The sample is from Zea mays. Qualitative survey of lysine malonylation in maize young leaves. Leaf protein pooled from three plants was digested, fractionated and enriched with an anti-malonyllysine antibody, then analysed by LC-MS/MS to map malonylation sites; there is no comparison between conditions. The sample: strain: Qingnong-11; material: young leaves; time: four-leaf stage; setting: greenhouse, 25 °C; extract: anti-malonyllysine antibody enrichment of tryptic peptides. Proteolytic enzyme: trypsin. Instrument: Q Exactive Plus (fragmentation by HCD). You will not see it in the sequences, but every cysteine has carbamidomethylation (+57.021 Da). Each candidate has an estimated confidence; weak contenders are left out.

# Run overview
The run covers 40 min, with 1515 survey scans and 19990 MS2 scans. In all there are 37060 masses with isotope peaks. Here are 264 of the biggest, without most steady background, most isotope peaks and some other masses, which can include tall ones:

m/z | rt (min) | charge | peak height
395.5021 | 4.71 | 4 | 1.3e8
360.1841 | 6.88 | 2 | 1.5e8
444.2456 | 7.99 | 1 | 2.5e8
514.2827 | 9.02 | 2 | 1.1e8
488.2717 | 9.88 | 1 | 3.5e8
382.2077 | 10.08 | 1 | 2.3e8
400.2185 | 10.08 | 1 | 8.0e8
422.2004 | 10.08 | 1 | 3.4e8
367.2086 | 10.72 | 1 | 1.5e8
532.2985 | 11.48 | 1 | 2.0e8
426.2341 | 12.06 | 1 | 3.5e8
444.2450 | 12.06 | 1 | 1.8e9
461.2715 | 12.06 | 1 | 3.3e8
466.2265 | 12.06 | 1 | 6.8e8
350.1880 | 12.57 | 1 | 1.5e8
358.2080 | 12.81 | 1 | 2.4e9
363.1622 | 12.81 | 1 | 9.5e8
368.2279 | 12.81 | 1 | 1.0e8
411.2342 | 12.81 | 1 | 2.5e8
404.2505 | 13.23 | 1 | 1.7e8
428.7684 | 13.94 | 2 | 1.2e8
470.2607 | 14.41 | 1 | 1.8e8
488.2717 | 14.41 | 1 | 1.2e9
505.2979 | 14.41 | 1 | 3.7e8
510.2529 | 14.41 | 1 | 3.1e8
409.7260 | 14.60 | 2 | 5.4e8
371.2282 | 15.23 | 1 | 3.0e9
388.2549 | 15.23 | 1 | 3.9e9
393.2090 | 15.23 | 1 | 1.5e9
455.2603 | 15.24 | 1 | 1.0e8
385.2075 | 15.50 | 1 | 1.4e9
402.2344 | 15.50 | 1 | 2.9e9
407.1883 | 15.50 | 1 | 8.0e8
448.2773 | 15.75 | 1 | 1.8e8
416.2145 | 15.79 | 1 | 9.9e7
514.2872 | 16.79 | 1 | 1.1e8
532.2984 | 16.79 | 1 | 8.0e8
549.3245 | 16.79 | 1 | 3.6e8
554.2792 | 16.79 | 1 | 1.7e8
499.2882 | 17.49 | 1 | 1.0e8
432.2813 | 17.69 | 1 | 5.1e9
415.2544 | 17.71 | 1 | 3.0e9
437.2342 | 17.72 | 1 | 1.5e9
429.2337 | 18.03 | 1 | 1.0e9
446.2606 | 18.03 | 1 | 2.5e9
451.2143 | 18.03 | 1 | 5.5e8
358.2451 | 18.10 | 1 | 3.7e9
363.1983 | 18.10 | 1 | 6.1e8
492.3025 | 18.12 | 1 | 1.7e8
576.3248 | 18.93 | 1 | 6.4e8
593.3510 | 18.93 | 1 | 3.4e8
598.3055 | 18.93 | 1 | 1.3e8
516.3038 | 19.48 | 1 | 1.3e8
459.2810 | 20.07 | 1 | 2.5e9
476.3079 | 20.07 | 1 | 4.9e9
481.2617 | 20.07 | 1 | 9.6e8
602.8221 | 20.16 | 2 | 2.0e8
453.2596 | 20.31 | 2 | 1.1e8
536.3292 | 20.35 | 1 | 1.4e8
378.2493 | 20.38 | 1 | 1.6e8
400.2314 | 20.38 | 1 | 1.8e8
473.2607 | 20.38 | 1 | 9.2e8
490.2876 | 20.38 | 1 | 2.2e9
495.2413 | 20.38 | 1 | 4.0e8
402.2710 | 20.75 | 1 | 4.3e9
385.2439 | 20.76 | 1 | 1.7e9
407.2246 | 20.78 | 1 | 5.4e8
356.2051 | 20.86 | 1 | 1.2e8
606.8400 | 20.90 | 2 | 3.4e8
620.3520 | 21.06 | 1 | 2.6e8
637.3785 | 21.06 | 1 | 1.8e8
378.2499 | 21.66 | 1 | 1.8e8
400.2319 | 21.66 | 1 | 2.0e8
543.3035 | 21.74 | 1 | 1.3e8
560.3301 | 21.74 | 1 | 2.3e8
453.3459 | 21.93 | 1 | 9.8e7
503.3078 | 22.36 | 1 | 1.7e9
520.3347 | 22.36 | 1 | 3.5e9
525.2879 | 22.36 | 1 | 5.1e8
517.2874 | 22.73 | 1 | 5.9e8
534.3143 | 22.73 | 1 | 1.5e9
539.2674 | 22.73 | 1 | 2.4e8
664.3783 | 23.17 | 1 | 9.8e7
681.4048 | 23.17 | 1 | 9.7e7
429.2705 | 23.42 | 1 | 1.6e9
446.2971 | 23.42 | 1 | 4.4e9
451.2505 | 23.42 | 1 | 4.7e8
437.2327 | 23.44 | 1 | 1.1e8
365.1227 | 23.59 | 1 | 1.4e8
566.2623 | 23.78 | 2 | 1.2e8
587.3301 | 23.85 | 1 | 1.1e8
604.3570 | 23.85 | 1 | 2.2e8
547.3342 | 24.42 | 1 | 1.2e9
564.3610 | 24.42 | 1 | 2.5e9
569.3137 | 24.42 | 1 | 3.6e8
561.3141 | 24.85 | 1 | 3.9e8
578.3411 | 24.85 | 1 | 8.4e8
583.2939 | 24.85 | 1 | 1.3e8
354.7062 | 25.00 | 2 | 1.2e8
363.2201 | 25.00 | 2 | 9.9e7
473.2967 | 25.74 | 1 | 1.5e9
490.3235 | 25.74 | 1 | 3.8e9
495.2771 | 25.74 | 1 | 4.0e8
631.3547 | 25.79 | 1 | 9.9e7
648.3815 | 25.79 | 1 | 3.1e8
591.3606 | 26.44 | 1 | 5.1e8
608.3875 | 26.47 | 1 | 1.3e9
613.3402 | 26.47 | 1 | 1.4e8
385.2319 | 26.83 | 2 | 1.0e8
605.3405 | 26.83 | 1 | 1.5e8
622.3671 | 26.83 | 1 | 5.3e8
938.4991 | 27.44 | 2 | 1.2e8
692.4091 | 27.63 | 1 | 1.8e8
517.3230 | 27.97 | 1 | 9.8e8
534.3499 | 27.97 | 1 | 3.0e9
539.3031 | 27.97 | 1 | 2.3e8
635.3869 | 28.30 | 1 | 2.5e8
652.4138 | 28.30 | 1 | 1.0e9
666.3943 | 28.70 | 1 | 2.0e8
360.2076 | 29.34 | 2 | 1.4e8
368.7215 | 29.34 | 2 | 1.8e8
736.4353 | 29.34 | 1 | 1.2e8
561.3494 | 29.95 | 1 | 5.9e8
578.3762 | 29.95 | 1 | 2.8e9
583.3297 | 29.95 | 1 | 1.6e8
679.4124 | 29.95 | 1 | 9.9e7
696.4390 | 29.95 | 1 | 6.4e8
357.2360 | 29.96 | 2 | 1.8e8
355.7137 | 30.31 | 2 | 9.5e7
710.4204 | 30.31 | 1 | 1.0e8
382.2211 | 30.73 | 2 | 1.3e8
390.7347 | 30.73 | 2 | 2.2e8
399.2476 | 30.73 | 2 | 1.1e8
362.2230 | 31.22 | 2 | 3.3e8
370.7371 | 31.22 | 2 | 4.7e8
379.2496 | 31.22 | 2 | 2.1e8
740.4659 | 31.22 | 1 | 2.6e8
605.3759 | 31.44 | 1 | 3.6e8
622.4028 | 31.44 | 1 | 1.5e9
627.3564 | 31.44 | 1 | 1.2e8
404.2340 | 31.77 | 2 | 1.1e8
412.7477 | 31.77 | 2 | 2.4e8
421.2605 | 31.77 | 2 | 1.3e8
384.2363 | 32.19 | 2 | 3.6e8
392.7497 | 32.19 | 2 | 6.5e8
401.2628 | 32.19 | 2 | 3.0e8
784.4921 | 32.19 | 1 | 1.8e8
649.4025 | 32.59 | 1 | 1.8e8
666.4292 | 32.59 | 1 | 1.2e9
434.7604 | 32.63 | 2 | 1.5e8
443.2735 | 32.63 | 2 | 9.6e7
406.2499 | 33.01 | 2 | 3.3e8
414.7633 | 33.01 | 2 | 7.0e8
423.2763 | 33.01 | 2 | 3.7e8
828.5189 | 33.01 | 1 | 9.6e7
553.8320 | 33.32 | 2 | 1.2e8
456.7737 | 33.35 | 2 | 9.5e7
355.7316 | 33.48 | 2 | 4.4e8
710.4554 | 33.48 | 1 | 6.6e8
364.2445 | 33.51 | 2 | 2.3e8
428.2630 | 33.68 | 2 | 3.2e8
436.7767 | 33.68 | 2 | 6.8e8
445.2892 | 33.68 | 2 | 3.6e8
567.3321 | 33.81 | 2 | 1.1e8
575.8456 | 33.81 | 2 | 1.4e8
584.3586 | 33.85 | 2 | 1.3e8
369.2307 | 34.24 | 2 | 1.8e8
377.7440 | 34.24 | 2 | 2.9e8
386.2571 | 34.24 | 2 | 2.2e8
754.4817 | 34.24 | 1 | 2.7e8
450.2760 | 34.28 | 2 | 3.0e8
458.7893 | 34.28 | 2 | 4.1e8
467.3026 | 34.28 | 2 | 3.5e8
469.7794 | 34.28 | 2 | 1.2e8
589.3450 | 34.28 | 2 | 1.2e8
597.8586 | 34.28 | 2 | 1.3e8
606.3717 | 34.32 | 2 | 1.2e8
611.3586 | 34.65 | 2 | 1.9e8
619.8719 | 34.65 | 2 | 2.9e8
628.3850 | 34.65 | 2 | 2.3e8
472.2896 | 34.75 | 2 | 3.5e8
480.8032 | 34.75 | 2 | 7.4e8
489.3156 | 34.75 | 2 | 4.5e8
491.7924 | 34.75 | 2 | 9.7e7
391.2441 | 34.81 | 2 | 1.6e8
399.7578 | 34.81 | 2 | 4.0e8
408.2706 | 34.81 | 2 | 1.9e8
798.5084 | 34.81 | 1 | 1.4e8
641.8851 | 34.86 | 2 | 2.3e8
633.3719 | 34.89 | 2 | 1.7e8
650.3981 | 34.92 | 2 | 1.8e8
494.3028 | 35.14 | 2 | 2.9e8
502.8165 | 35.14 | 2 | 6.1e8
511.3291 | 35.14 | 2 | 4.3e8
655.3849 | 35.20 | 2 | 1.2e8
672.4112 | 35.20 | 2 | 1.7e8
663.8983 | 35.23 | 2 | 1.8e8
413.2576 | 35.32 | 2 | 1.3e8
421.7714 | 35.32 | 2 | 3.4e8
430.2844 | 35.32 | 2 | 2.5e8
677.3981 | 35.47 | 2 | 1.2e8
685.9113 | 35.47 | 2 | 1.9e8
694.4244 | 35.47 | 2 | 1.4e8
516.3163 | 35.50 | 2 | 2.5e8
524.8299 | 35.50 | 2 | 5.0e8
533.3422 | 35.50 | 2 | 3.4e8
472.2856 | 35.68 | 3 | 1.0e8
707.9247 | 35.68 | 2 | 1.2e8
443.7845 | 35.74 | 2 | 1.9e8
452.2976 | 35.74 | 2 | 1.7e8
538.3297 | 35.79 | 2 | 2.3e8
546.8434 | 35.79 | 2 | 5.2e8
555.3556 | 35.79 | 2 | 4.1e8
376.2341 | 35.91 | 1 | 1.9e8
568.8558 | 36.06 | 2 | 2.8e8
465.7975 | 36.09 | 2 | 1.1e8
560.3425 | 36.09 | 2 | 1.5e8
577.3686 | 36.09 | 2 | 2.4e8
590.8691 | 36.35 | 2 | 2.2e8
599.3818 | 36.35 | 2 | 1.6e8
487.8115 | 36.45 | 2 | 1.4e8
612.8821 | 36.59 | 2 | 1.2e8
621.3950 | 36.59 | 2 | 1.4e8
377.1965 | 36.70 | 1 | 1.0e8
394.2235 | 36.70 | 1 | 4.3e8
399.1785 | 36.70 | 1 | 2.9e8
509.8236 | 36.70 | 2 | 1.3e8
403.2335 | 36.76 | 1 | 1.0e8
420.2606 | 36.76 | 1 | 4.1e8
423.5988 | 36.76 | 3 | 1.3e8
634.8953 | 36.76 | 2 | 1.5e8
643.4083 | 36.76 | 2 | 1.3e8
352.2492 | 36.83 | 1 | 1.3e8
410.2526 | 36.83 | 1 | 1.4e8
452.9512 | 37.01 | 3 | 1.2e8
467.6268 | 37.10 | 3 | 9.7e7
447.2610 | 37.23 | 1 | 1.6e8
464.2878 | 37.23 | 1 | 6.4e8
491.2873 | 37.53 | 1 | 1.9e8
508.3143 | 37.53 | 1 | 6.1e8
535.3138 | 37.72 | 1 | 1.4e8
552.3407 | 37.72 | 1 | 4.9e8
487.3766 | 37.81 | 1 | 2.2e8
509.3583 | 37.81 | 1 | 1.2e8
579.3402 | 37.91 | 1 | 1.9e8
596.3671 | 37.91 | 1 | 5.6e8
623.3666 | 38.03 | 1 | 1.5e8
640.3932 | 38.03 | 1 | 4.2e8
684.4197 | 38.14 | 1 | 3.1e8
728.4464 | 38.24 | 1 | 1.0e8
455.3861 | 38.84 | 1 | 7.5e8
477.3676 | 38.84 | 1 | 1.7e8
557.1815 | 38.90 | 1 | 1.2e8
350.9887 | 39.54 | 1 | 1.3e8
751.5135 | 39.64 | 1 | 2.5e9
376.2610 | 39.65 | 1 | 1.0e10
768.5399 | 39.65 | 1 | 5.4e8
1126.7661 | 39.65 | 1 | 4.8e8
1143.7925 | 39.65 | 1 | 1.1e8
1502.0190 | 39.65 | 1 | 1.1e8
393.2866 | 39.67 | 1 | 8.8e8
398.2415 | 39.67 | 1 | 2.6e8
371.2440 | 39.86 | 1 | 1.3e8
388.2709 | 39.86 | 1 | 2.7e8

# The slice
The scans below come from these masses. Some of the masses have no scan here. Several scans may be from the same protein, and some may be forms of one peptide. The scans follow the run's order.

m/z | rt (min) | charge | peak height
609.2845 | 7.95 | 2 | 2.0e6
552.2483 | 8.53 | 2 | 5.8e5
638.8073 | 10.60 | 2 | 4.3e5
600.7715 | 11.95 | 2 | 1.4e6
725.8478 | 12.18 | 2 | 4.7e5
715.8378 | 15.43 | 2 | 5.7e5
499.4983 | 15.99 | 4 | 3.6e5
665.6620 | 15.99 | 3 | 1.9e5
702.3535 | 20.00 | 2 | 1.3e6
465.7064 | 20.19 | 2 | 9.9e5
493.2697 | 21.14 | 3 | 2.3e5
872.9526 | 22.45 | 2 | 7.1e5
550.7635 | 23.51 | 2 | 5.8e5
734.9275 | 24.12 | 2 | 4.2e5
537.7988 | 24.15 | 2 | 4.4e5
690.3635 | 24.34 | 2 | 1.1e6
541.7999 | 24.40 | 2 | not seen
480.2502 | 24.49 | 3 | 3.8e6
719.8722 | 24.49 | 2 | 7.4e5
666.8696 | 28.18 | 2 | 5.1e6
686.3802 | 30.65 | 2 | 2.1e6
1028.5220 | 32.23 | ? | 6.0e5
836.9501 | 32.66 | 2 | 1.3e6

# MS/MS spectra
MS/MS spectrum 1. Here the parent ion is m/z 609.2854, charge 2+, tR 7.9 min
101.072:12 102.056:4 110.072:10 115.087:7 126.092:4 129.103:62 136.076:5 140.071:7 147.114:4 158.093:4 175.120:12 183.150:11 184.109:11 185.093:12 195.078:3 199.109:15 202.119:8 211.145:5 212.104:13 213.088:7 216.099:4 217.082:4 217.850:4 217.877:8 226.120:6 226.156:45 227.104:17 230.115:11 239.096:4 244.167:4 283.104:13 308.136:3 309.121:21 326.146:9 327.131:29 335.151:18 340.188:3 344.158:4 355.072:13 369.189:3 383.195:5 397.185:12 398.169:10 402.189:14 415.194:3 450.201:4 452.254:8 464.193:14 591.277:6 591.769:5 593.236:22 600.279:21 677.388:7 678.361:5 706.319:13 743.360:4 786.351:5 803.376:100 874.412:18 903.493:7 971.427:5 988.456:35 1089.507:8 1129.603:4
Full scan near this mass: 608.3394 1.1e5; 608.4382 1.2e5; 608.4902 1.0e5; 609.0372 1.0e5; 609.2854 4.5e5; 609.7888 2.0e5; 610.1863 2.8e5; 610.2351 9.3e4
First choice: QTNAPIEECR
Probability: 50%
Runners-up: QTNAPLEECR (prob. 50%)
Source protein: NADP-dependent malic enzyme, chloroplastic (MOD1, P16243)
Peak labels, taking the likeliest candidate: 803.376 = y6 | 988.456 = y8 | 327.131 = b3-17 | 593.236 = y4 | 600.279 = precursor-18^2 | 335.151 = y2 | 874.412 = y7 | 402.189 = y6^2 | 464.193 = y3 | 706.319 = y5 | 212.104 = b2-18 | 101.072 = a1 | 175.120 = y1 | 397.185 = b4-18 | 183.150 = PI-28 internal | 230.115 = b2 | 398.169 = b4-17 | 326.146 = b3-18 | 1089.507 = y9 | 202.119 = a2 | 213.088 = b2-17 | 786.351 = y6-17 | 211.145 = PI internal | 971.427 = y8-17 | 344.158 = b3 | 102.056 = E immonium | 158.093 = y1-17 | 216.099 = TN internal | 340.188 = PIE internal | 415.194 = b4

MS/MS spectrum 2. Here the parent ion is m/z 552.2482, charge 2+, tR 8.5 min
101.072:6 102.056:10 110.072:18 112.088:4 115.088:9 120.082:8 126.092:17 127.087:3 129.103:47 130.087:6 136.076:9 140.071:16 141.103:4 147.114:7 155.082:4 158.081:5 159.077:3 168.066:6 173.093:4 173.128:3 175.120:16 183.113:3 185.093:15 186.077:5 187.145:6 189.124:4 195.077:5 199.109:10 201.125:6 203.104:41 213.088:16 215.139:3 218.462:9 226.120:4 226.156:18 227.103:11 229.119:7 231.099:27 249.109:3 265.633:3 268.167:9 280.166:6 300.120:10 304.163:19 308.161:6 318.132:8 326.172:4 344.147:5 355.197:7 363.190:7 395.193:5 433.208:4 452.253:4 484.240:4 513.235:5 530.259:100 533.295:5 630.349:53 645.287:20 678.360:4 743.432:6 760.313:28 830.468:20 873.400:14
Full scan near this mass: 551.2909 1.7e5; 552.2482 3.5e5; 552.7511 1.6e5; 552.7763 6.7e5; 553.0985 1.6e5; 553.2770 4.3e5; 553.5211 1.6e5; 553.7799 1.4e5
First choice: ETLDDPEER
Probability: 99%
Source protein: a variant or close relative of RuBisCO large subunit-binding protein subunit alpha, chloroplastic (LOC103630297, A0A804Q076)
Peak labels: 530.259 = y4 | 203.104 = a2 | 760.313 = y6 | 231.099 = b2 | 645.287 = y5 | 304.163 = y2 | 175.120 = y1 | 213.088 = b2-18 | 873.400 = y7 | 227.103 = PE internal | 102.056 = a1 | 199.109 = PE-28 internal | 229.119 = LD internal | 187.145 = TL-28 internal | 201.125 = LD-28 internal | 513.235 = y4-17 | 344.147 = LDD internal | 112.088 = R-17 immonium | 433.208 = y3 | 326.172 = b3-18 | 265.633 = y4^2 | 215.139 = TL internal

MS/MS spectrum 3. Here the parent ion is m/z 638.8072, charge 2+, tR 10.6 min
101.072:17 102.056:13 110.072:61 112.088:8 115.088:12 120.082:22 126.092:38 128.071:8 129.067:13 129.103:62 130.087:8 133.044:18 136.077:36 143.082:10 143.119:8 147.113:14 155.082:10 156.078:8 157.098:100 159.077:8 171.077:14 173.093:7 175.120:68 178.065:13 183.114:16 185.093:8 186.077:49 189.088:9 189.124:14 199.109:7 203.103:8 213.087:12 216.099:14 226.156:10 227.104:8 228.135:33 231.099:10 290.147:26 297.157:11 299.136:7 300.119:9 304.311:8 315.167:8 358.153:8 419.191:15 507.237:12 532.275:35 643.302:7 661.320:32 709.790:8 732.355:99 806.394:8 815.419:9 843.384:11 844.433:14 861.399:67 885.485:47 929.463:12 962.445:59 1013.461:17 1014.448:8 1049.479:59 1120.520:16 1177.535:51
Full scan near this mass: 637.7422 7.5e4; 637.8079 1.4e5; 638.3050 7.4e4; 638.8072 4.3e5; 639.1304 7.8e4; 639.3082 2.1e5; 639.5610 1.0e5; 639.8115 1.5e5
First choice: VGASTEAELEDR
Probability: 99%
Source protein: a variant or close relative of RuBisCO large subunit-binding protein subunit alpha, chloroplastic (LOC103630297, A0A804Q076)
Peak labels: 157.098 = b2 | 732.355 = y6 | 175.120 = y1 | 861.399 = y7 | 129.103 = a2 | 1049.479 = y9 | 962.445 = y8 | 1177.535 = y11 | 532.275 = y4 | 228.135 = b3 | 661.320 = y5 | 290.147 = y2 | 101.072 = GA-28 internal | 1120.520 = y10 | 419.191 = y3 | 216.099 = GAS internal | 171.077 = ST-18 internal | 102.056 = E immonium | 129.067 = GA internal | 213.087 = TE-18 internal | 297.157 = b4-18 | 843.384 = y7-18 | 231.099 = TE internal | 189.088 = ST internal | 315.167 = b4 | 112.088 = R-17 immonium | 159.077 = AS internal | 203.103 = TE-28 internal | 643.302 = y5-18

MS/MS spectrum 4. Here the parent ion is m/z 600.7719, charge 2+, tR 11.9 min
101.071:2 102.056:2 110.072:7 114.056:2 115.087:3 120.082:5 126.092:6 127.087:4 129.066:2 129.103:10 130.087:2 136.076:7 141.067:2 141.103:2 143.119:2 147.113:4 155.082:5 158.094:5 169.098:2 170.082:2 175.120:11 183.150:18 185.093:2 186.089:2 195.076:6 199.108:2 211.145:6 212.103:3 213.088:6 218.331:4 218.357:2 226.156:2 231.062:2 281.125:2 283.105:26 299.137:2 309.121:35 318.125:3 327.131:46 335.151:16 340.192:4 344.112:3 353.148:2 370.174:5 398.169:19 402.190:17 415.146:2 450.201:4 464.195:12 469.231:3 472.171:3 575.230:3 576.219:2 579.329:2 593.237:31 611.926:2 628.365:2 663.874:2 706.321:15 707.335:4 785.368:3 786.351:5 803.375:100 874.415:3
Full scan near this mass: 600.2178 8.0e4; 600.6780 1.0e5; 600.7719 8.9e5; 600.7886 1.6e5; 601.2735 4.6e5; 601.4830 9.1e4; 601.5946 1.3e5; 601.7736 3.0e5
First choice: (pyro)-QTNAPIEECR
Probability: 50%
Runners-up: (pyro)-QTNAPLEECR (prob. 50%)
Source protein: NADP-dependent malic enzyme, chloroplastic (MOD1, P16243)
Peak labels, taking the likeliest candidate: 803.375 = y6 | 327.131 = b3 | 309.121 = b3-18 | 593.237 = y4 | 398.169 = b4 | 183.150 = PI-28 internal | 402.190 = y6^2 | 335.151 = y2 | 706.321 = y5 | 464.195 = y3 | 175.120 = y1 | 211.145 = PI internal | 213.088 = b2 | 195.076 = b2-18 | 158.094 = y1-17 | 786.351 = y6-17 | 370.174 = a4 | 340.192 = PIE internal | 707.335 = y5 isotope | 575.230 = y4-18 | 874.415 = y7 | 318.125 = y2-17 | 785.368 = y6-18 | 469.231 = PIEE internal | 101.071 = Q immonium | 186.089 = NA internal | 169.098 = AP internal | 102.056 = E immonium | 185.093 = a2 | 299.137 = a3 | 141.103 = AP-28 internal

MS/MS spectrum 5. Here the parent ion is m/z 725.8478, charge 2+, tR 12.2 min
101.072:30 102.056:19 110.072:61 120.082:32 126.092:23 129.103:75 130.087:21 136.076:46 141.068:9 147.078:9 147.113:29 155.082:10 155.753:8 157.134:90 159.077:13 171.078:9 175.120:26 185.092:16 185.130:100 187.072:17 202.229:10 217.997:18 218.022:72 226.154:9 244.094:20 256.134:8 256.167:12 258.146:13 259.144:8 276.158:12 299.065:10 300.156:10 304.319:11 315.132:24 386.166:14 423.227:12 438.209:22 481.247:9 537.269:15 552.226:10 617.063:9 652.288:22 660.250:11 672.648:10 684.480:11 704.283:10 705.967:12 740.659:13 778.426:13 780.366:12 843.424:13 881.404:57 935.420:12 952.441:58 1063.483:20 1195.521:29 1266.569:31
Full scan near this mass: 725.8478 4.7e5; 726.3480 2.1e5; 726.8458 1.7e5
First choice: ALADQATQDNFEK
Probability: 99%
Source protein: NADP-dependent malic enzyme, chloroplastic (MOD1, P16243)
Peak labels: 185.130 = b2 | 157.134 = a2 | 129.103 = y1-18 | 952.441 = y8 | 881.404 = y7 | 120.082 = F immonium | 1266.569 = y11 | 101.072 = Q immonium | 147.113 = y1 | 1195.521 = y10 | 315.132 = ADQ internal | 652.288 = y5 | 130.087 = y1-17 | 244.094 = DQ internal | 1063.483 = y9-17 | 102.056 = E immonium | 187.072 = AD internal | 537.269 = y4 | 386.166 = ADQA internal | 159.077 = AD-28 internal | 258.146 = y2-18 | 256.167 = b3 | 780.366 = y6 | 423.227 = y3 | 276.158 = y2 | 935.420 = y8-17 | 300.156 = LAD internal | 481.247 = b5-18

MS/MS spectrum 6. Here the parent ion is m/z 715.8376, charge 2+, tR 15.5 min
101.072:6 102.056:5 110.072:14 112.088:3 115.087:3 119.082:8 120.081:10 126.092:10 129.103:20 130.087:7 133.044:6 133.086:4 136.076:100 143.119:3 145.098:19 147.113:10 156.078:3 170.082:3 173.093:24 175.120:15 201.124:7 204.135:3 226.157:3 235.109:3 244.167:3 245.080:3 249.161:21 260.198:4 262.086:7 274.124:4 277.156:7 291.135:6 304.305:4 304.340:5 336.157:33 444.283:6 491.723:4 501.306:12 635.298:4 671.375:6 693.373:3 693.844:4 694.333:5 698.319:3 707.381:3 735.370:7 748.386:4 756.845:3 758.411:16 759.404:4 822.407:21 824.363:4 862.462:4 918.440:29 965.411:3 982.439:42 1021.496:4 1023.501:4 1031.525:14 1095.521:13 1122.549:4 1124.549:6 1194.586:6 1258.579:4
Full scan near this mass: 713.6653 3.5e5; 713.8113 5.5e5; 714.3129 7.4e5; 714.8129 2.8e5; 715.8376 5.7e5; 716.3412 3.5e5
First choice: TAYLCSSM(ox)GPSIK
Probability: 99%
Source protein: Ribosomal protein (RPL1, A0A3L6EDE1)
Peak labels: 136.076 = Y immonium | 982.439 = y9 | 336.157 = b3 | 918.440 = y9-64 | 173.093 = b2 | 249.161 = YL-28 internal | 822.407 = y8 | 129.103 = y1-18 | 145.098 = a2 | 758.411 = y8-64 | 1031.525 = y10-64 | 1095.521 = y10 | 501.306 = y5 | 147.113 = y1 | 735.370 = y7 | 130.087 = y1-17 | 201.124 = SI internal | 277.156 = YL internal | 444.283 = y4 | 671.375 = y7-64 | 1194.586 = y11-64 | 133.044 = C(cam) immonium | 491.723 = y9^2 | 759.404 = y8-64 isotope | 260.198 = y2 | 274.124 = LC internal | 1258.579 = y11 | 235.109 = AY internal | 965.411 = y9-17

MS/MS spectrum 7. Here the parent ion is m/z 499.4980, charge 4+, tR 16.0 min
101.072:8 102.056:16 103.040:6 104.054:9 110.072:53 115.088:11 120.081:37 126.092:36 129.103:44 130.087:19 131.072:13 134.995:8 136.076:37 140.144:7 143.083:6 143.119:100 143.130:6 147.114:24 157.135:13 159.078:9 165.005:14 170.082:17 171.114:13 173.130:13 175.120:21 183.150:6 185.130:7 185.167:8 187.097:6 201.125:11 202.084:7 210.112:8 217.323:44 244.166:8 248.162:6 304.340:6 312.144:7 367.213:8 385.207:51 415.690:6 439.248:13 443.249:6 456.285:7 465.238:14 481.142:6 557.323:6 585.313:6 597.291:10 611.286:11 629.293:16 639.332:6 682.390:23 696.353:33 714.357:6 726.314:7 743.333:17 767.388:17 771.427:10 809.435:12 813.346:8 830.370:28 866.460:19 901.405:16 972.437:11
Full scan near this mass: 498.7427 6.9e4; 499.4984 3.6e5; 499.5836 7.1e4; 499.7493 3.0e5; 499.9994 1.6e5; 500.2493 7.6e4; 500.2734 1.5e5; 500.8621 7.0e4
First choice: GIK(mal)SHAMVLAASNEDHTK
Probability: 99%
Source protein: methionine--tRNA ligase (LOC103639438, K7VKI2)
Peak labels: 143.119 = a2 | 110.072 = H immonium | 385.207 = b3 | 129.103 = y1-18 | 830.370 = y7 | 147.114 = y1 | 130.087 = y1-17 | 743.333 = y6 | 901.405 = y8 | 629.293 = y5 | 102.056 = E immonium | 171.114 = b2 | 611.286 = y5-18 | 972.437 = y9 | 104.054 = M immonium | 813.346 = y7-17 | 367.213 = y3-18 | 726.314 = y6-17 | 248.162 = y2 | 415.690 = y7^2

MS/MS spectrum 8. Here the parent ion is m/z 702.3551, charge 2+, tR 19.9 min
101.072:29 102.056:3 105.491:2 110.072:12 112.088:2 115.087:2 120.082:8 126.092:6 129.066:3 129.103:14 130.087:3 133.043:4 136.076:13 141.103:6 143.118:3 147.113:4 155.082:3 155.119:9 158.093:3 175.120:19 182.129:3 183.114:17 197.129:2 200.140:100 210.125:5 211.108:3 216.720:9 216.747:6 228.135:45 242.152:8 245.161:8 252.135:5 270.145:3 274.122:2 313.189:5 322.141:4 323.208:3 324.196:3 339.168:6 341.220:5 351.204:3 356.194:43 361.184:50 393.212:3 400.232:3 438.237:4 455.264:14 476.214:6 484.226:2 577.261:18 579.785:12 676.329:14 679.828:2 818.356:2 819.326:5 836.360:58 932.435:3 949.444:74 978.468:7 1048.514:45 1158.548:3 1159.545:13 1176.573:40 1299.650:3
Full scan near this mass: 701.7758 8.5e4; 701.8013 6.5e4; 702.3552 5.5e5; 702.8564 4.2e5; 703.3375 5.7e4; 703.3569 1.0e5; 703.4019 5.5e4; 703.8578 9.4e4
First choice: NIQVICVTDGER
Probability: 99%
Source protein: NADP-dependent malic enzyme, chloroplastic (MOD1, P16243)
Peak labels: 200.140 = a2 | 949.444 = y8 | 836.360 = y7 | 361.184 = y3 | 1048.514 = y9 | 228.135 = b2 | 356.194 = b3 | 1176.573 = y10 | 101.072 = Q immonium | 175.120 = y1 | 577.261 = y5 | 676.329 = y6 | 455.264 = b4 | 1159.545 = y10-17 | 579.785 = y10-18^2 | 242.152 = IQ internal | 339.168 = b3-17 | 476.214 = y4 | 210.125 = b2-18 | 341.220 = IQV internal | 133.043 = C(cam) immonium | 438.237 = b4-17 | 211.108 = b2-17 | 102.056 = E immonium | 158.093 = y1-17 | 818.356 = y7-18 | 112.088 = R-17 immonium | 274.122 = IC internal

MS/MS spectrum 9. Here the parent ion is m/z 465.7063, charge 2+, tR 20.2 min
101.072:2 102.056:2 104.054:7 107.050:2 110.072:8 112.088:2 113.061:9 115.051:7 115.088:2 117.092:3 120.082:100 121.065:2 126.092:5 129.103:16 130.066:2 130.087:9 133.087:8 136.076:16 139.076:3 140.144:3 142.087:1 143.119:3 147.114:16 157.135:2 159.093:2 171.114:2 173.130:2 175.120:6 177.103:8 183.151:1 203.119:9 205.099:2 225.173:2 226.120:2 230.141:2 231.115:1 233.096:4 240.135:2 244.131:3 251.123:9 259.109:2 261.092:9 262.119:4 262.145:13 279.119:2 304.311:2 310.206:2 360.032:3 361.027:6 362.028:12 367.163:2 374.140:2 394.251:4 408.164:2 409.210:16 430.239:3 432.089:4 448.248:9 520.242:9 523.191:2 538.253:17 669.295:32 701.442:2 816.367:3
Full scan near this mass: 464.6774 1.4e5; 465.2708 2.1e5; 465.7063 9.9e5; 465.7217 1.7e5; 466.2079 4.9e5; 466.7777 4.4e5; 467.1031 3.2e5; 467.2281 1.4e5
First choice: GGFMEFDK
Probability: 99%
Source protein: Ribosomal protein (RPL1, A0A3L6EDE1)
Peak labels: 120.082 = F immonium | 538.253 = y4 | 409.210 = y3 | 129.103 = y1-18 | 147.114 = y1 | 262.145 = y2 | 520.242 = y4-18 | 261.092 = ME internal | 251.123 = FM-28 internal | 130.087 = y1-17 | 177.103 = GF-28 internal | 104.054 = M immonium | 115.051 = b2 | 262.119 = b3 | 233.096 = ME-28 internal | 816.367 = y6 | 244.131 = y2-18 | 408.164 = FME internal | 102.056 = E immonium | 205.099 = GF internal | 523.191 = MEFD internal | 279.119 = FM internal

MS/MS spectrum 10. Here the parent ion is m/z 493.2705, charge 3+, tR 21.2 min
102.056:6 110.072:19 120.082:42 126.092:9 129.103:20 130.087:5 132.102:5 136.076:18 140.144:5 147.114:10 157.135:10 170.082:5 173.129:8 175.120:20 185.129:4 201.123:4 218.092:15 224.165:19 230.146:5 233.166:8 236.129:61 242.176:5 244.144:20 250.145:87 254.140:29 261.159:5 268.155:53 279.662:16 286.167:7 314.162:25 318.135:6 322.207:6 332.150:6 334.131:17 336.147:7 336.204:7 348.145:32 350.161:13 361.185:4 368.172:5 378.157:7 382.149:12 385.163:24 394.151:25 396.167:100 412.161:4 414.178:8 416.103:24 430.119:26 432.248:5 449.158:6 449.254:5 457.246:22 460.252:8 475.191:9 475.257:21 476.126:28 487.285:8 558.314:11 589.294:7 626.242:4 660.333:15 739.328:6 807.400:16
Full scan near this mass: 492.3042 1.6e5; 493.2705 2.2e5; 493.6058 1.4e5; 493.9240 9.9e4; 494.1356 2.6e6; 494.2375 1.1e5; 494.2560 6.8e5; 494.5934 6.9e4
First choice: HIVHALFAEVADR
Probability: 99%
Source protein: Large ribosomal subunit protein bL17c (Zm00014a_034308, A0A9K3Y7Q8)
Peak labels: 120.082 = F immonium | 175.120 = y1 | 244.144 = b4^2 | 110.072 = H immonium | 807.400 = y7 | 279.662 = b5^2 | 660.333 = y6 | 558.314 = b5 | 487.285 = b4 | 460.252 = y4 | 336.204 = b6^2 | 589.294 = y5 | 102.056 = E immonium | 361.185 = y3

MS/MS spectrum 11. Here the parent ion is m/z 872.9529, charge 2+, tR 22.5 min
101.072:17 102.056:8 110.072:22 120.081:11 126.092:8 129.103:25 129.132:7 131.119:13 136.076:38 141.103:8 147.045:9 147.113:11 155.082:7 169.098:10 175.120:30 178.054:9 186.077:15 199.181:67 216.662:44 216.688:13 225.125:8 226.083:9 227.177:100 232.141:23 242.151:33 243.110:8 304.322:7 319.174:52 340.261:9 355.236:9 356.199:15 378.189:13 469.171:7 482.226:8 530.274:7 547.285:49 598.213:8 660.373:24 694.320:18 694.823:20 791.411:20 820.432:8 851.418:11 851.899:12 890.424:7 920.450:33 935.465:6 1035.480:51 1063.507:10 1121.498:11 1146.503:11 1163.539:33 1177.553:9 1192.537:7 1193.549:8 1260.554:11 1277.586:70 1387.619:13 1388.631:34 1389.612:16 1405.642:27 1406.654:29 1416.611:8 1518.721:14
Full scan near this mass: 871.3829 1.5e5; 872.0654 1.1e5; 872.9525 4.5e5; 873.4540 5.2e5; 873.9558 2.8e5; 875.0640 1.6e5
First choice: LLIQNQDEMLK(mal)TGR
Probability: 99%
Source protein: a variant or close relative of ADP,ATP carrier protein 1, mitochondrial (ANT1, P04709)
Peak labels: 227.177 = b2 | 1277.586 = y10 | 199.181 = a2 | 1035.480 = y8 | 547.285 = y4 | 1163.539 = y9 | 242.151 = IQ internal | 920.450 = y7 | 175.120 = y1 | 1406.654 = y11 isotope | 1405.642 = y11 | 660.373 = y5 | 232.141 = y2 | 694.823 = y11-18^2 isotope | 791.411 = y6 | 694.320 = y11-18^2 | 101.072 = Q immonium | 356.199 = IQN internal | 1518.721 = y12 | 1387.619 = y11-18 | 1260.554 = y10-17 | 1146.503 = y9-17 | 355.236 = LIQ internal | 340.261 = b3 | 243.110 = QN internal | 102.056 = E immonium

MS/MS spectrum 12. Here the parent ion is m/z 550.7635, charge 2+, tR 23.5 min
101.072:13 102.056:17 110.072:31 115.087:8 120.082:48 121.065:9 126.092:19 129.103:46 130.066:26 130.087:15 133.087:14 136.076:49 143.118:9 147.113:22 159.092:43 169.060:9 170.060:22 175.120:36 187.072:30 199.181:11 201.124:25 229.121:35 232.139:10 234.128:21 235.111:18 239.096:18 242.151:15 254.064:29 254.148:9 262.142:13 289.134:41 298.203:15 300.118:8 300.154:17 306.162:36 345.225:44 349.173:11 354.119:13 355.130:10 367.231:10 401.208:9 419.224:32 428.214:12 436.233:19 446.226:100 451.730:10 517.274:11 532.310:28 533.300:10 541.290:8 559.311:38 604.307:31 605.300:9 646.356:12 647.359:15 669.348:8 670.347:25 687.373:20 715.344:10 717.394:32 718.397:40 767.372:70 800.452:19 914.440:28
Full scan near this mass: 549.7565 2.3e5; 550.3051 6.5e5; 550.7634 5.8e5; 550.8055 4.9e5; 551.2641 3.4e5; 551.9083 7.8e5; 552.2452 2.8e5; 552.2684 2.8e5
First choice: WFYSGDIGR
Probability: 99%
Source protein: 4-coumarate--CoA ligase (LOC103640823, K7TMN5)
Peak labels: 767.372 = y7 | 136.076 = Y immonium | 120.082 = F immonium | 345.225 = y3 | 159.092 = W immonium | 175.120 = y1 | 306.162 = a2 | 604.307 = y6 | 914.440 = y8 | 517.274 = y5 | 232.139 = y2

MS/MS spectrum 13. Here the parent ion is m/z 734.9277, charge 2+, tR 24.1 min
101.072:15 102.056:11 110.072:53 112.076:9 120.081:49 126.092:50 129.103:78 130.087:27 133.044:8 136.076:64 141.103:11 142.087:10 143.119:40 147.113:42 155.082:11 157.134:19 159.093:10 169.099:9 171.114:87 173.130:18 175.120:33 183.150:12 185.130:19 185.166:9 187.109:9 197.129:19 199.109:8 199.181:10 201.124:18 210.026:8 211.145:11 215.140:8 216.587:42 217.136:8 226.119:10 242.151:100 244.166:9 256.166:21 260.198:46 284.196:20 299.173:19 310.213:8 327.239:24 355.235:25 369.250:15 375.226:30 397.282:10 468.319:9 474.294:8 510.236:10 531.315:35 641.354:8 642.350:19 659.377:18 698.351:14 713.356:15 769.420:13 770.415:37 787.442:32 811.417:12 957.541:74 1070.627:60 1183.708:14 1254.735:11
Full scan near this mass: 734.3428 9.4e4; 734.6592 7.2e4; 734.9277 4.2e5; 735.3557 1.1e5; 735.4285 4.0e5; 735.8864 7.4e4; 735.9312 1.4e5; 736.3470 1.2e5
First choice: VAALLK(mal)QQGVDLK
Probability: 99%
Source protein: HP domain-containing protein (LOC100279855, A0A804QWM8)
Peak labels: 242.151 = b3 | 171.114 = b2 | 129.103 = y1-18 | 260.198 = y2 | 147.113 = y1 | 143.119 = a2 | 770.415 = y7-17 | 531.315 = y5 | 787.442 = y7 | 375.226 = y3 | 130.087 = y1-17 | 355.235 = b4 | 327.239 = a4 | 256.166 = AAL internal | 642.350 = y6-17 | 659.377 = y6 | 369.250 = AALL internal | 101.072 = Q immonium | 769.420 = y7-18 | 468.319 = b5 | 474.294 = y4

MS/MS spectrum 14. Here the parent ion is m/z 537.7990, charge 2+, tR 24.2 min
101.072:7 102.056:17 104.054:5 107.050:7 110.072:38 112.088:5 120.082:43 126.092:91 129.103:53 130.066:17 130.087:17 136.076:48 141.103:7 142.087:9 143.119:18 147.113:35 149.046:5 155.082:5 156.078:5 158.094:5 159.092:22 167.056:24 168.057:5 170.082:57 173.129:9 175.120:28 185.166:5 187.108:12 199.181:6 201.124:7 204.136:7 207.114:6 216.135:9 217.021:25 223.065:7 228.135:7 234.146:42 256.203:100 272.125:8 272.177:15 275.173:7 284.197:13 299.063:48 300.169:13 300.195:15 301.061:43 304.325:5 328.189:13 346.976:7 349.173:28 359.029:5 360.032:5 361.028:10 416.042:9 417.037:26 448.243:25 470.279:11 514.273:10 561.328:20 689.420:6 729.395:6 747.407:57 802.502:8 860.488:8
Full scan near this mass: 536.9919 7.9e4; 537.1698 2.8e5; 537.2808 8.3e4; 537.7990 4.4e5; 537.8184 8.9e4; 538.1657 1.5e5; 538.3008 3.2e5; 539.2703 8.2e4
First choice: K(mal)IWLVDSK
Probability: 99%
Source protein: a variant or close relative of NADP-dependent malic enzyme, chloroplastic (MOD1, P16243)
Peak labels: 747.407 = y6 | 129.103 = y1-18 | 234.146 = y2 | 147.113 = y1 | 349.173 = y3 | 448.243 = y4 | 159.092 = W immonium | 561.328 = y5 | 130.087 = y1-17 | 300.195 = a2 | 328.189 = b2 | 187.108 = a1 | 514.273 = b3 | 216.135 = y2-18 | 860.488 = y7 | 729.395 = y6-18

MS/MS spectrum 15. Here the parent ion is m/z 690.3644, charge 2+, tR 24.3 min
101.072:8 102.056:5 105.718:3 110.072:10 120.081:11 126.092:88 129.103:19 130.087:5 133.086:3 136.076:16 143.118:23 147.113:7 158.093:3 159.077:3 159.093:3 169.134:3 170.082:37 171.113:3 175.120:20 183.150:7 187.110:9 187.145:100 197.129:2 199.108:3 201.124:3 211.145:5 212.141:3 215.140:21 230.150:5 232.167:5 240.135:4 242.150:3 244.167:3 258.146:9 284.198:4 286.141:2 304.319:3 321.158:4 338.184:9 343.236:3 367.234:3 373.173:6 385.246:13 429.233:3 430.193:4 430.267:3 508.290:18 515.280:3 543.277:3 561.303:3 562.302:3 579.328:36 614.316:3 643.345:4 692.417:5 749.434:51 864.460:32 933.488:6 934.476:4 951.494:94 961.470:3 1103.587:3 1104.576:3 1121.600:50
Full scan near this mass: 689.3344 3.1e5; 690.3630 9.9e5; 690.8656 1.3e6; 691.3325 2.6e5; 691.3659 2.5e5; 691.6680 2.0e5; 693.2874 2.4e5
First choice: TLK(mal)SDGIAGLYR
Probability: 99%
Source protein: ADP,ATP carrier protein 1, mitochondrial (ANT1, P04709) (or a close relative)
Peak labels: 187.145 = a2 | 951.494 = y9 | 749.434 = y7 | 579.328 = y5 | 864.460 = y8 | 143.118 = GI-28 internal | 215.140 = b2 | 175.120 = y1 | 508.290 = y4 | 136.076 = Y immonium | 338.184 = y2 | 373.173 = SDGI internal | 933.488 = y9-18 | 692.417 = y6 | 321.158 = y2-17 | 934.476 = y9-17 | 562.302 = y5-17 | 429.233 = b3 | 171.113 = GI internal | 158.093 = y1-17 | 242.150 = GIA internal | 197.129 = b2-18 | 286.141 = DGI internal

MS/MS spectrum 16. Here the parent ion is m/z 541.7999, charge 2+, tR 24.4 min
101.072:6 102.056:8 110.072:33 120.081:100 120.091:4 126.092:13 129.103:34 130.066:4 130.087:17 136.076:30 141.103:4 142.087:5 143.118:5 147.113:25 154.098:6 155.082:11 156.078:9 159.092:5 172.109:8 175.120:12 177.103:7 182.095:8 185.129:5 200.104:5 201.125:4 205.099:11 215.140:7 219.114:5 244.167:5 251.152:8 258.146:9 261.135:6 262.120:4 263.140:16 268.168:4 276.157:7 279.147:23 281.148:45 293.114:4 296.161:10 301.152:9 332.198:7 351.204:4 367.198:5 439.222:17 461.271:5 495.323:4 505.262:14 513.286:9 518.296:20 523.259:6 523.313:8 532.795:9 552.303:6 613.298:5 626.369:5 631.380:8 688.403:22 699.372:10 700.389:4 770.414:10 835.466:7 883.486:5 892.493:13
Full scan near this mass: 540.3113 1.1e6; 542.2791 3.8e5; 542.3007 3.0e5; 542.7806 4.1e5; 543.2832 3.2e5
First choice: QALAFIYEK
Probability: 99%
Source protein: Large ribosomal subunit protein bL17c (Zm00014a_034308, A0A9K3Y7Q8)
Peak labels: 120.081 = F immonium | 129.103 = y1-18 | 136.076 = Y immonium | 147.113 = y1 | 439.222 = y3 | 130.087 = y1-17 | 699.372 = y5 | 770.414 = y6 | 296.161 = b3-17 | 258.146 = y2-18 | 513.286 = b5-18 | 532.795 = precursor-18^2 | 172.109 = a2 | 182.095 = b2-18 | 102.056 = E immonium | 332.198 = LAF internal | 276.157 = y2 | 552.303 = y4 | 101.072 = a1 | 626.369 = b6-18 | 200.104 = b2 | 185.129 = AL internal | 219.114 = AF internal | 883.486 = y7 | 367.198 = b4-17 | 293.114 = YE internal

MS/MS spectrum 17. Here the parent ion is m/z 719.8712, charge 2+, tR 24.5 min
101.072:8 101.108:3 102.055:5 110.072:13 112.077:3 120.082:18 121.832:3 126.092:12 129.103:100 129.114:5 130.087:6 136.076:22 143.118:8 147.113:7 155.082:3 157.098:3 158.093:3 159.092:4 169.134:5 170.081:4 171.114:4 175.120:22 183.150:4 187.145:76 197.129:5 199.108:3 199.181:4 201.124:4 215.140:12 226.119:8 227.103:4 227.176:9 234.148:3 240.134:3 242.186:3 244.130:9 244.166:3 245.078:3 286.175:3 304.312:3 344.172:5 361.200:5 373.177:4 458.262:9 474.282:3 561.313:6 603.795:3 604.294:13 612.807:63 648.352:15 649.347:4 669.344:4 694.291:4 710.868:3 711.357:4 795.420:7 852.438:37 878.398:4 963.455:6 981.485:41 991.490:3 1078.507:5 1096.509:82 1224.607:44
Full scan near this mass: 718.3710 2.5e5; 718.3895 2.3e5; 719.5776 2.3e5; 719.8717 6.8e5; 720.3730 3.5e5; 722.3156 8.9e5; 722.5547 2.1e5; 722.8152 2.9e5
First choice: TIKDEGFSSLWR
Probability: 99%
Source protein: ADP,ATP carrier protein 1, mitochondrial (ANT1, P04709) (or a close relative)
Peak labels: 1096.509 = y9 | 187.145 = a2 | 612.807 = y10^2 | 1224.607 = y10 | 981.485 = y8 | 852.438 = y7 | 175.120 = y1 | 120.082 = F immonium | 648.352 = y5 | 604.294 = y10-17^2 | 215.140 = b2 | 458.262 = b4 | 244.130 = KD internal | 795.420 = y6 | 561.313 = y4 | 344.172 = y2-17 | 361.200 = y2 | 102.055 = E immonium | 129.114 = R immonium | 197.129 = b2-18 | 159.092 = W immonium | 649.347 = y5 isotope | 711.357 = precursor-17^2 | 669.344 = y11^2 | 201.124 = SL internal | 373.177 = KDE internal | 242.186 = IK internal | 158.093 = y1-17 | 710.868 = precursor-18^2 | 101.108 = K immonium | 603.795 = y10-18^2 | 474.282 = y3 | 245.078 = DE internal

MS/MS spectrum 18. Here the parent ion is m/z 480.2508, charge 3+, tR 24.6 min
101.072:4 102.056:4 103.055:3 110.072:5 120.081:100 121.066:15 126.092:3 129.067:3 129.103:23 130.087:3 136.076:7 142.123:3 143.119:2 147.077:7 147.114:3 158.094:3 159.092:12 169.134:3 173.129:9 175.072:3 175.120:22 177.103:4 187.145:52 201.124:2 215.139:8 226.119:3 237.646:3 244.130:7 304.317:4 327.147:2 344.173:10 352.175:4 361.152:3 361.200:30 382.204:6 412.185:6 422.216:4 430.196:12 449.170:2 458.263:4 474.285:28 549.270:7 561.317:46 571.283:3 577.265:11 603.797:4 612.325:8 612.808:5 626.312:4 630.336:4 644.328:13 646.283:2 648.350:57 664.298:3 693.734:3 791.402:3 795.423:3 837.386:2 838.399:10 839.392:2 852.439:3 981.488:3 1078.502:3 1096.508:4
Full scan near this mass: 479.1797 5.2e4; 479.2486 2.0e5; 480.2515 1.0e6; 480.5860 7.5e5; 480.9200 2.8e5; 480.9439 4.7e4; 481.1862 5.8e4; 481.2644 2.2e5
Same neutral mass as scan 17, in a different charge state and at about the same time. Recurring here: scan 17's y3, y4, y5, y6, y7, y8, y9 and y10^2.
First choice: TIKDEGFSSLWR
Probability: 99%
Source protein: ADP,ATP carrier protein 1, mitochondrial (ANT1, P04709) (or a close relative)
Peak labels: 120.081 = F immonium | 648.350 = y5 | 187.145 = a2 | 561.317 = y4 | 361.200 = y2 | 474.285 = y3 | 175.120 = y1 | 644.328 = b6 | 159.092 = W immonium | 430.196 = KDEG internal | 344.173 = y2-17 | 173.129 = SL-28 internal | 215.139 = b2 | 244.130 = KD internal | 147.077 = SS-28 internal | 612.808 = y10^2 | 1096.508 = y9 | 102.056 = E immonium | 603.797 = y10-18^2 | 458.263 = b4 | 630.336 = y5-18 | 626.312 = b6-18 | 791.402 = b7 | 175.072 = SS internal | 158.094 = y1-17 | 852.439 = y7 | 1078.502 = y9-18 | 981.488 = y8 | 795.423 = y6 | 237.646 = y3^2 | 449.170 = DEGF internal | 201.124 = SL internal

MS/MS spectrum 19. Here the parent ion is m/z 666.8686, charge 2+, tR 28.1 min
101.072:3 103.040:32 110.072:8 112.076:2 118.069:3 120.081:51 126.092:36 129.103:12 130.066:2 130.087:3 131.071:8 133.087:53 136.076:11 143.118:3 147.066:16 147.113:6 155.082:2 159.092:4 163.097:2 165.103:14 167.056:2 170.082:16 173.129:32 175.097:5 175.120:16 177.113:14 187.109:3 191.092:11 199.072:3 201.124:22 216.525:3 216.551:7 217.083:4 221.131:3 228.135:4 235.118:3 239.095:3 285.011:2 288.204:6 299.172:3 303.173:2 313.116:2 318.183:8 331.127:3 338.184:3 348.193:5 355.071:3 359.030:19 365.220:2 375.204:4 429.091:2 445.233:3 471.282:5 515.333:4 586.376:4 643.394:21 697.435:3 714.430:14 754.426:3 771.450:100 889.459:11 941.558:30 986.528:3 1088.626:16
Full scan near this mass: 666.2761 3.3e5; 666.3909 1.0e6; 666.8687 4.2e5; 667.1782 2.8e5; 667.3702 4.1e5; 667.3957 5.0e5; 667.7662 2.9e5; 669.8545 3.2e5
First choice: SLFK(mal)GAGANILR
Probability: 99%
Source protein: ADP,ATP carrier protein 1, mitochondrial (ANT1, P04709) (or a close relative)
Peak labels: 771.450 = y8 | 120.081 = F immonium | 173.129 = a2 | 201.124 = b2 | 643.394 = y6 | 175.120 = y1 | 714.430 = y7 | 288.204 = y2 | 348.193 = b3 | 586.376 = y5 | 515.333 = y4 | 754.426 = y8-17 | 299.172 = ANI internal

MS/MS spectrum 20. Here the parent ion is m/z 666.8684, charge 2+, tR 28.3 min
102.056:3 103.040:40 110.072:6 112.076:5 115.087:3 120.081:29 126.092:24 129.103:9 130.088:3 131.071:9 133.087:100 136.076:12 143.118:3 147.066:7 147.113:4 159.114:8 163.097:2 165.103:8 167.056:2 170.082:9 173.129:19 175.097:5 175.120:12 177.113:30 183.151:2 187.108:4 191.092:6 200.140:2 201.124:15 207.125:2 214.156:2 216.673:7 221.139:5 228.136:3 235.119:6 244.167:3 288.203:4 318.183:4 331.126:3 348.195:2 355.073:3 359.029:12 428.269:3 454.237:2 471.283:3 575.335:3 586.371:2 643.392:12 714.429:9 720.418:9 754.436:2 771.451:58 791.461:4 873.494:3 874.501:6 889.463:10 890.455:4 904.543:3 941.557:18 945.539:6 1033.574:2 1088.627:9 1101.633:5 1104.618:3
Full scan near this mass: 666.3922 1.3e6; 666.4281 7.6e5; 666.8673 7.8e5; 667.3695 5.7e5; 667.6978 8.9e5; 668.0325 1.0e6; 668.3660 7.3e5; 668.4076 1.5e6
The same precursor as scan 19 and at about the same time. The peaks in common include that scan's b2, b3, y1, y2, y5, y6, y7 and y8.
First choice: SLFK(mal)GAGANILR
Probability: 99%
Source protein: ADP,ATP carrier protein 1, mitochondrial (ANT1, P04709) (or a close relative)
Peak labels: 771.451 = y8 | 120.081 = F immonium | 173.129 = a2 | 201.124 = b2 | 643.392 = y6 | 175.120 = y1 | 714.429 = y7 | 288.203 = y2 | 586.371 = y5 | 348.195 = b3

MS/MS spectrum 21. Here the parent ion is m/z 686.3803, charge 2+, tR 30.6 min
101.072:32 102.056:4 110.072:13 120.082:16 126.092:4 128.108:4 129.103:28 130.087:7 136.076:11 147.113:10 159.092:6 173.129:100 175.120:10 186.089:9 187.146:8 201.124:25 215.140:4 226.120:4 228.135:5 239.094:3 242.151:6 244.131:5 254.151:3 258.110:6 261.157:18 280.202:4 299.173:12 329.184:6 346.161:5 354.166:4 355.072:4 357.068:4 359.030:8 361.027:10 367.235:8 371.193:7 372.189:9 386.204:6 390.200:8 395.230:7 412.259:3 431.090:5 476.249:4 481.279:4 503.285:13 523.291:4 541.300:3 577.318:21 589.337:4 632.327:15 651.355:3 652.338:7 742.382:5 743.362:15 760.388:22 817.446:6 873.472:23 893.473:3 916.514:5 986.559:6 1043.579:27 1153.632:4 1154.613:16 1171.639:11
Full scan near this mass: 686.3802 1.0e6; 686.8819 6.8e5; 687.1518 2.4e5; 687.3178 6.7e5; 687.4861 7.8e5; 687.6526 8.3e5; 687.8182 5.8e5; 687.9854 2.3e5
First choice: TVQGLIQELENK
Probability: 99%
Source protein: RuBisCO large subunit-binding protein subunit alpha, chloroplastic (LOC103630297, A0A804Q076)
Peak labels: 173.129 = a2 | 101.072 = Q immonium | 129.103 = y1-18 | 1043.579 = y9 | 201.124 = b2 | 873.472 = y7 | 760.388 = y6 | 577.318 = y10-18^2 | 261.157 = y2 | 1154.613 = y10-17 | 743.362 = y6-17 | 632.327 = y5 | 503.285 = y4 | 299.173 = QGL internal | 1171.639 = y10 | 147.113 = y1 | 372.189 = y3-18 | 186.089 = QG internal | 390.200 = y3 | 371.193 = IQE internal | 130.087 = y1-17 | 258.110 = QE internal | 242.151 = IQ internal | 329.184 = b3 | 986.559 = y8 | 386.204 = b4 | 228.135 = VQ internal | 742.382 = y6-18 | 244.131 = y2-17 | 102.056 = E immonium | 1153.632 = y10-18 | 481.279 = b5-18 | 412.259 = QGLI internal

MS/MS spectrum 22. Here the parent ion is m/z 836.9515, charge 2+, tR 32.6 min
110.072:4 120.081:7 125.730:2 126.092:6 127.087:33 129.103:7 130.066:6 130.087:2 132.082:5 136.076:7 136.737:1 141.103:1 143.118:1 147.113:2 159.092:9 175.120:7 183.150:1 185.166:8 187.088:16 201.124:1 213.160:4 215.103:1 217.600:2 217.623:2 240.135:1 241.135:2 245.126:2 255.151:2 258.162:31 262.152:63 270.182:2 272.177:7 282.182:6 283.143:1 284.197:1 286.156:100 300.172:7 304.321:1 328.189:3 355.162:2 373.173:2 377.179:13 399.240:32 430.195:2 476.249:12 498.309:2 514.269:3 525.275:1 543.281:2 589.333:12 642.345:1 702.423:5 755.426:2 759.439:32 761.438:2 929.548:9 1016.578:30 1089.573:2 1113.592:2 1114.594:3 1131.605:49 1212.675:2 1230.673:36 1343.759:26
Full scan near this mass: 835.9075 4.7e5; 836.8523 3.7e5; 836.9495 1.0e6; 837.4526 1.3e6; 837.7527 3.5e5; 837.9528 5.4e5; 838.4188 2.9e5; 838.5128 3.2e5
First choice: VWLVDSK(mal)GLIVDSR
Probability: 99%
Source protein: NADP-dependent malic enzyme, chloroplastic (MOD1, P16243)
Peak labels: 286.156 = b2 | 262.152 = y2 | 759.439 = y7 | 399.240 = b3 | 258.162 = a2 | 377.179 = y3 | 589.333 = y5 | 476.249 = y4 | 159.092 = W immonium | 185.166 = LV-28 internal | 300.172 = WL internal | 272.177 = WL-28 internal | 175.120 = y1 | 702.423 = y6 | 213.160 = LV internal | 328.189 = LVD internal | 514.269 = WLVD internal | 498.309 = b4 | 245.126 = y2-17 | 215.103 = VD internal | 284.197 = GLI internal

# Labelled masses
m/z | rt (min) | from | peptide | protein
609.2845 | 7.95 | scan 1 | QTNAPIEECR (I or L uncertain) | MOD1
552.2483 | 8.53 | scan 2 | ETLDDPEER | a variant or close relative of RuBisCO large subunit-binding protein subunit alpha, chloroplastic (A0A804Q076)
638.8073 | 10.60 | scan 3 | VGASTEAELEDR | a variant or close relative of RuBisCO large subunit-binding protein subunit alpha, chloroplastic (A0A804Q076)
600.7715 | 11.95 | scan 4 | (pyro)-QTNAPIEECR (I or L uncertain) | MOD1
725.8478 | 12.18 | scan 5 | ALADQATQDNFEK | MOD1
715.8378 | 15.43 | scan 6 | TAYLCSSM(ox)GPSIK | RPL1
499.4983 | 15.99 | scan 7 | GIK(mal)SHAMVLAASNEDHTK | methionine--tRNA ligase (K7VKI2)
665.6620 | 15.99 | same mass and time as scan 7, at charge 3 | GIK(mal)SHAMVLAASNEDHTK | methionine--tRNA ligase (K7VKI2)
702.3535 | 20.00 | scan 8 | NIQVICVTDGER | MOD1
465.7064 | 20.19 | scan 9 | GGFMEFDK | RPL1
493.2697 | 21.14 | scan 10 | HIVHALFAEVADR | Large ribosomal subunit protein bL17c (A0A9K3Y7Q8)
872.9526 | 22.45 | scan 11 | LLIQNQDEMLK(mal)TGR | a variant or close relative of ANT1
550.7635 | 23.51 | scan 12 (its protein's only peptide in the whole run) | WFYSGDIGR | 4-coumarate--CoA ligase (K7TMN5) (rests on one peptide)
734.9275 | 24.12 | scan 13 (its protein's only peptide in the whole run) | VAALLK(mal)QQGVDLK | HP domain-containing protein (A0A804QWM8) (rests on one peptide)
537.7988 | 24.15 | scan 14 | K(mal)IWLVDSK | a variant or close relative of MOD1
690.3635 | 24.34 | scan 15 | TLK(mal)SDGIAGLYR | ANT1 (or a close relative)
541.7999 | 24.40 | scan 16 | QALAFIYEK | Large ribosomal subunit protein bL17c (A0A9K3Y7Q8)
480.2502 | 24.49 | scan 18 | TIKDEGFSSLWR | ANT1 (or a close relative)
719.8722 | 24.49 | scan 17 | TIKDEGFSSLWR | ANT1 (or a close relative)
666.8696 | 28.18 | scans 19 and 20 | SLFK(mal)GAGANILR | ANT1 (or a close relative)
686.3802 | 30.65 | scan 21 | TVQGLIQELENK | RuBisCO large subunit-binding protein subunit alpha, chloroplastic (A0A804Q076)
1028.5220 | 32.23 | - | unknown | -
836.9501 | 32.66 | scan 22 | VWLVDSK(mal)GLIVDSR | MOD1

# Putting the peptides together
- Scans 1, 4, 5, 8, 14 and 22: 5 peptides of NADP-dependent malic enzyme, chloroplastic (MOD1, P16243) or of its close relatives.
- Scans 2, 3 and 21: 3 peptides of RuBisCO large subunit-binding protein subunit alpha, chloroplastic (LOC103630297, A0A804Q076) or of its close relatives.
- Scans 6 and 9: 2 peptides of Ribosomal protein (RPL1, A0A3L6EDE1). These scans cover residues 213-220 and 318-330 of its 345 residues.
- Scans 10 and 16: 2 peptides of Large ribosomal subunit protein bL17c (Zm00014a_034308, A0A9K3Y7Q8). These scans cover residues 158-179 of its 209 residues.
- Scans 11, 15, 17, 18, 19 and 20: 4 peptides of ADP,ATP carrier protein 1, mitochondrial (ANT1, P04709) or of its close relatives.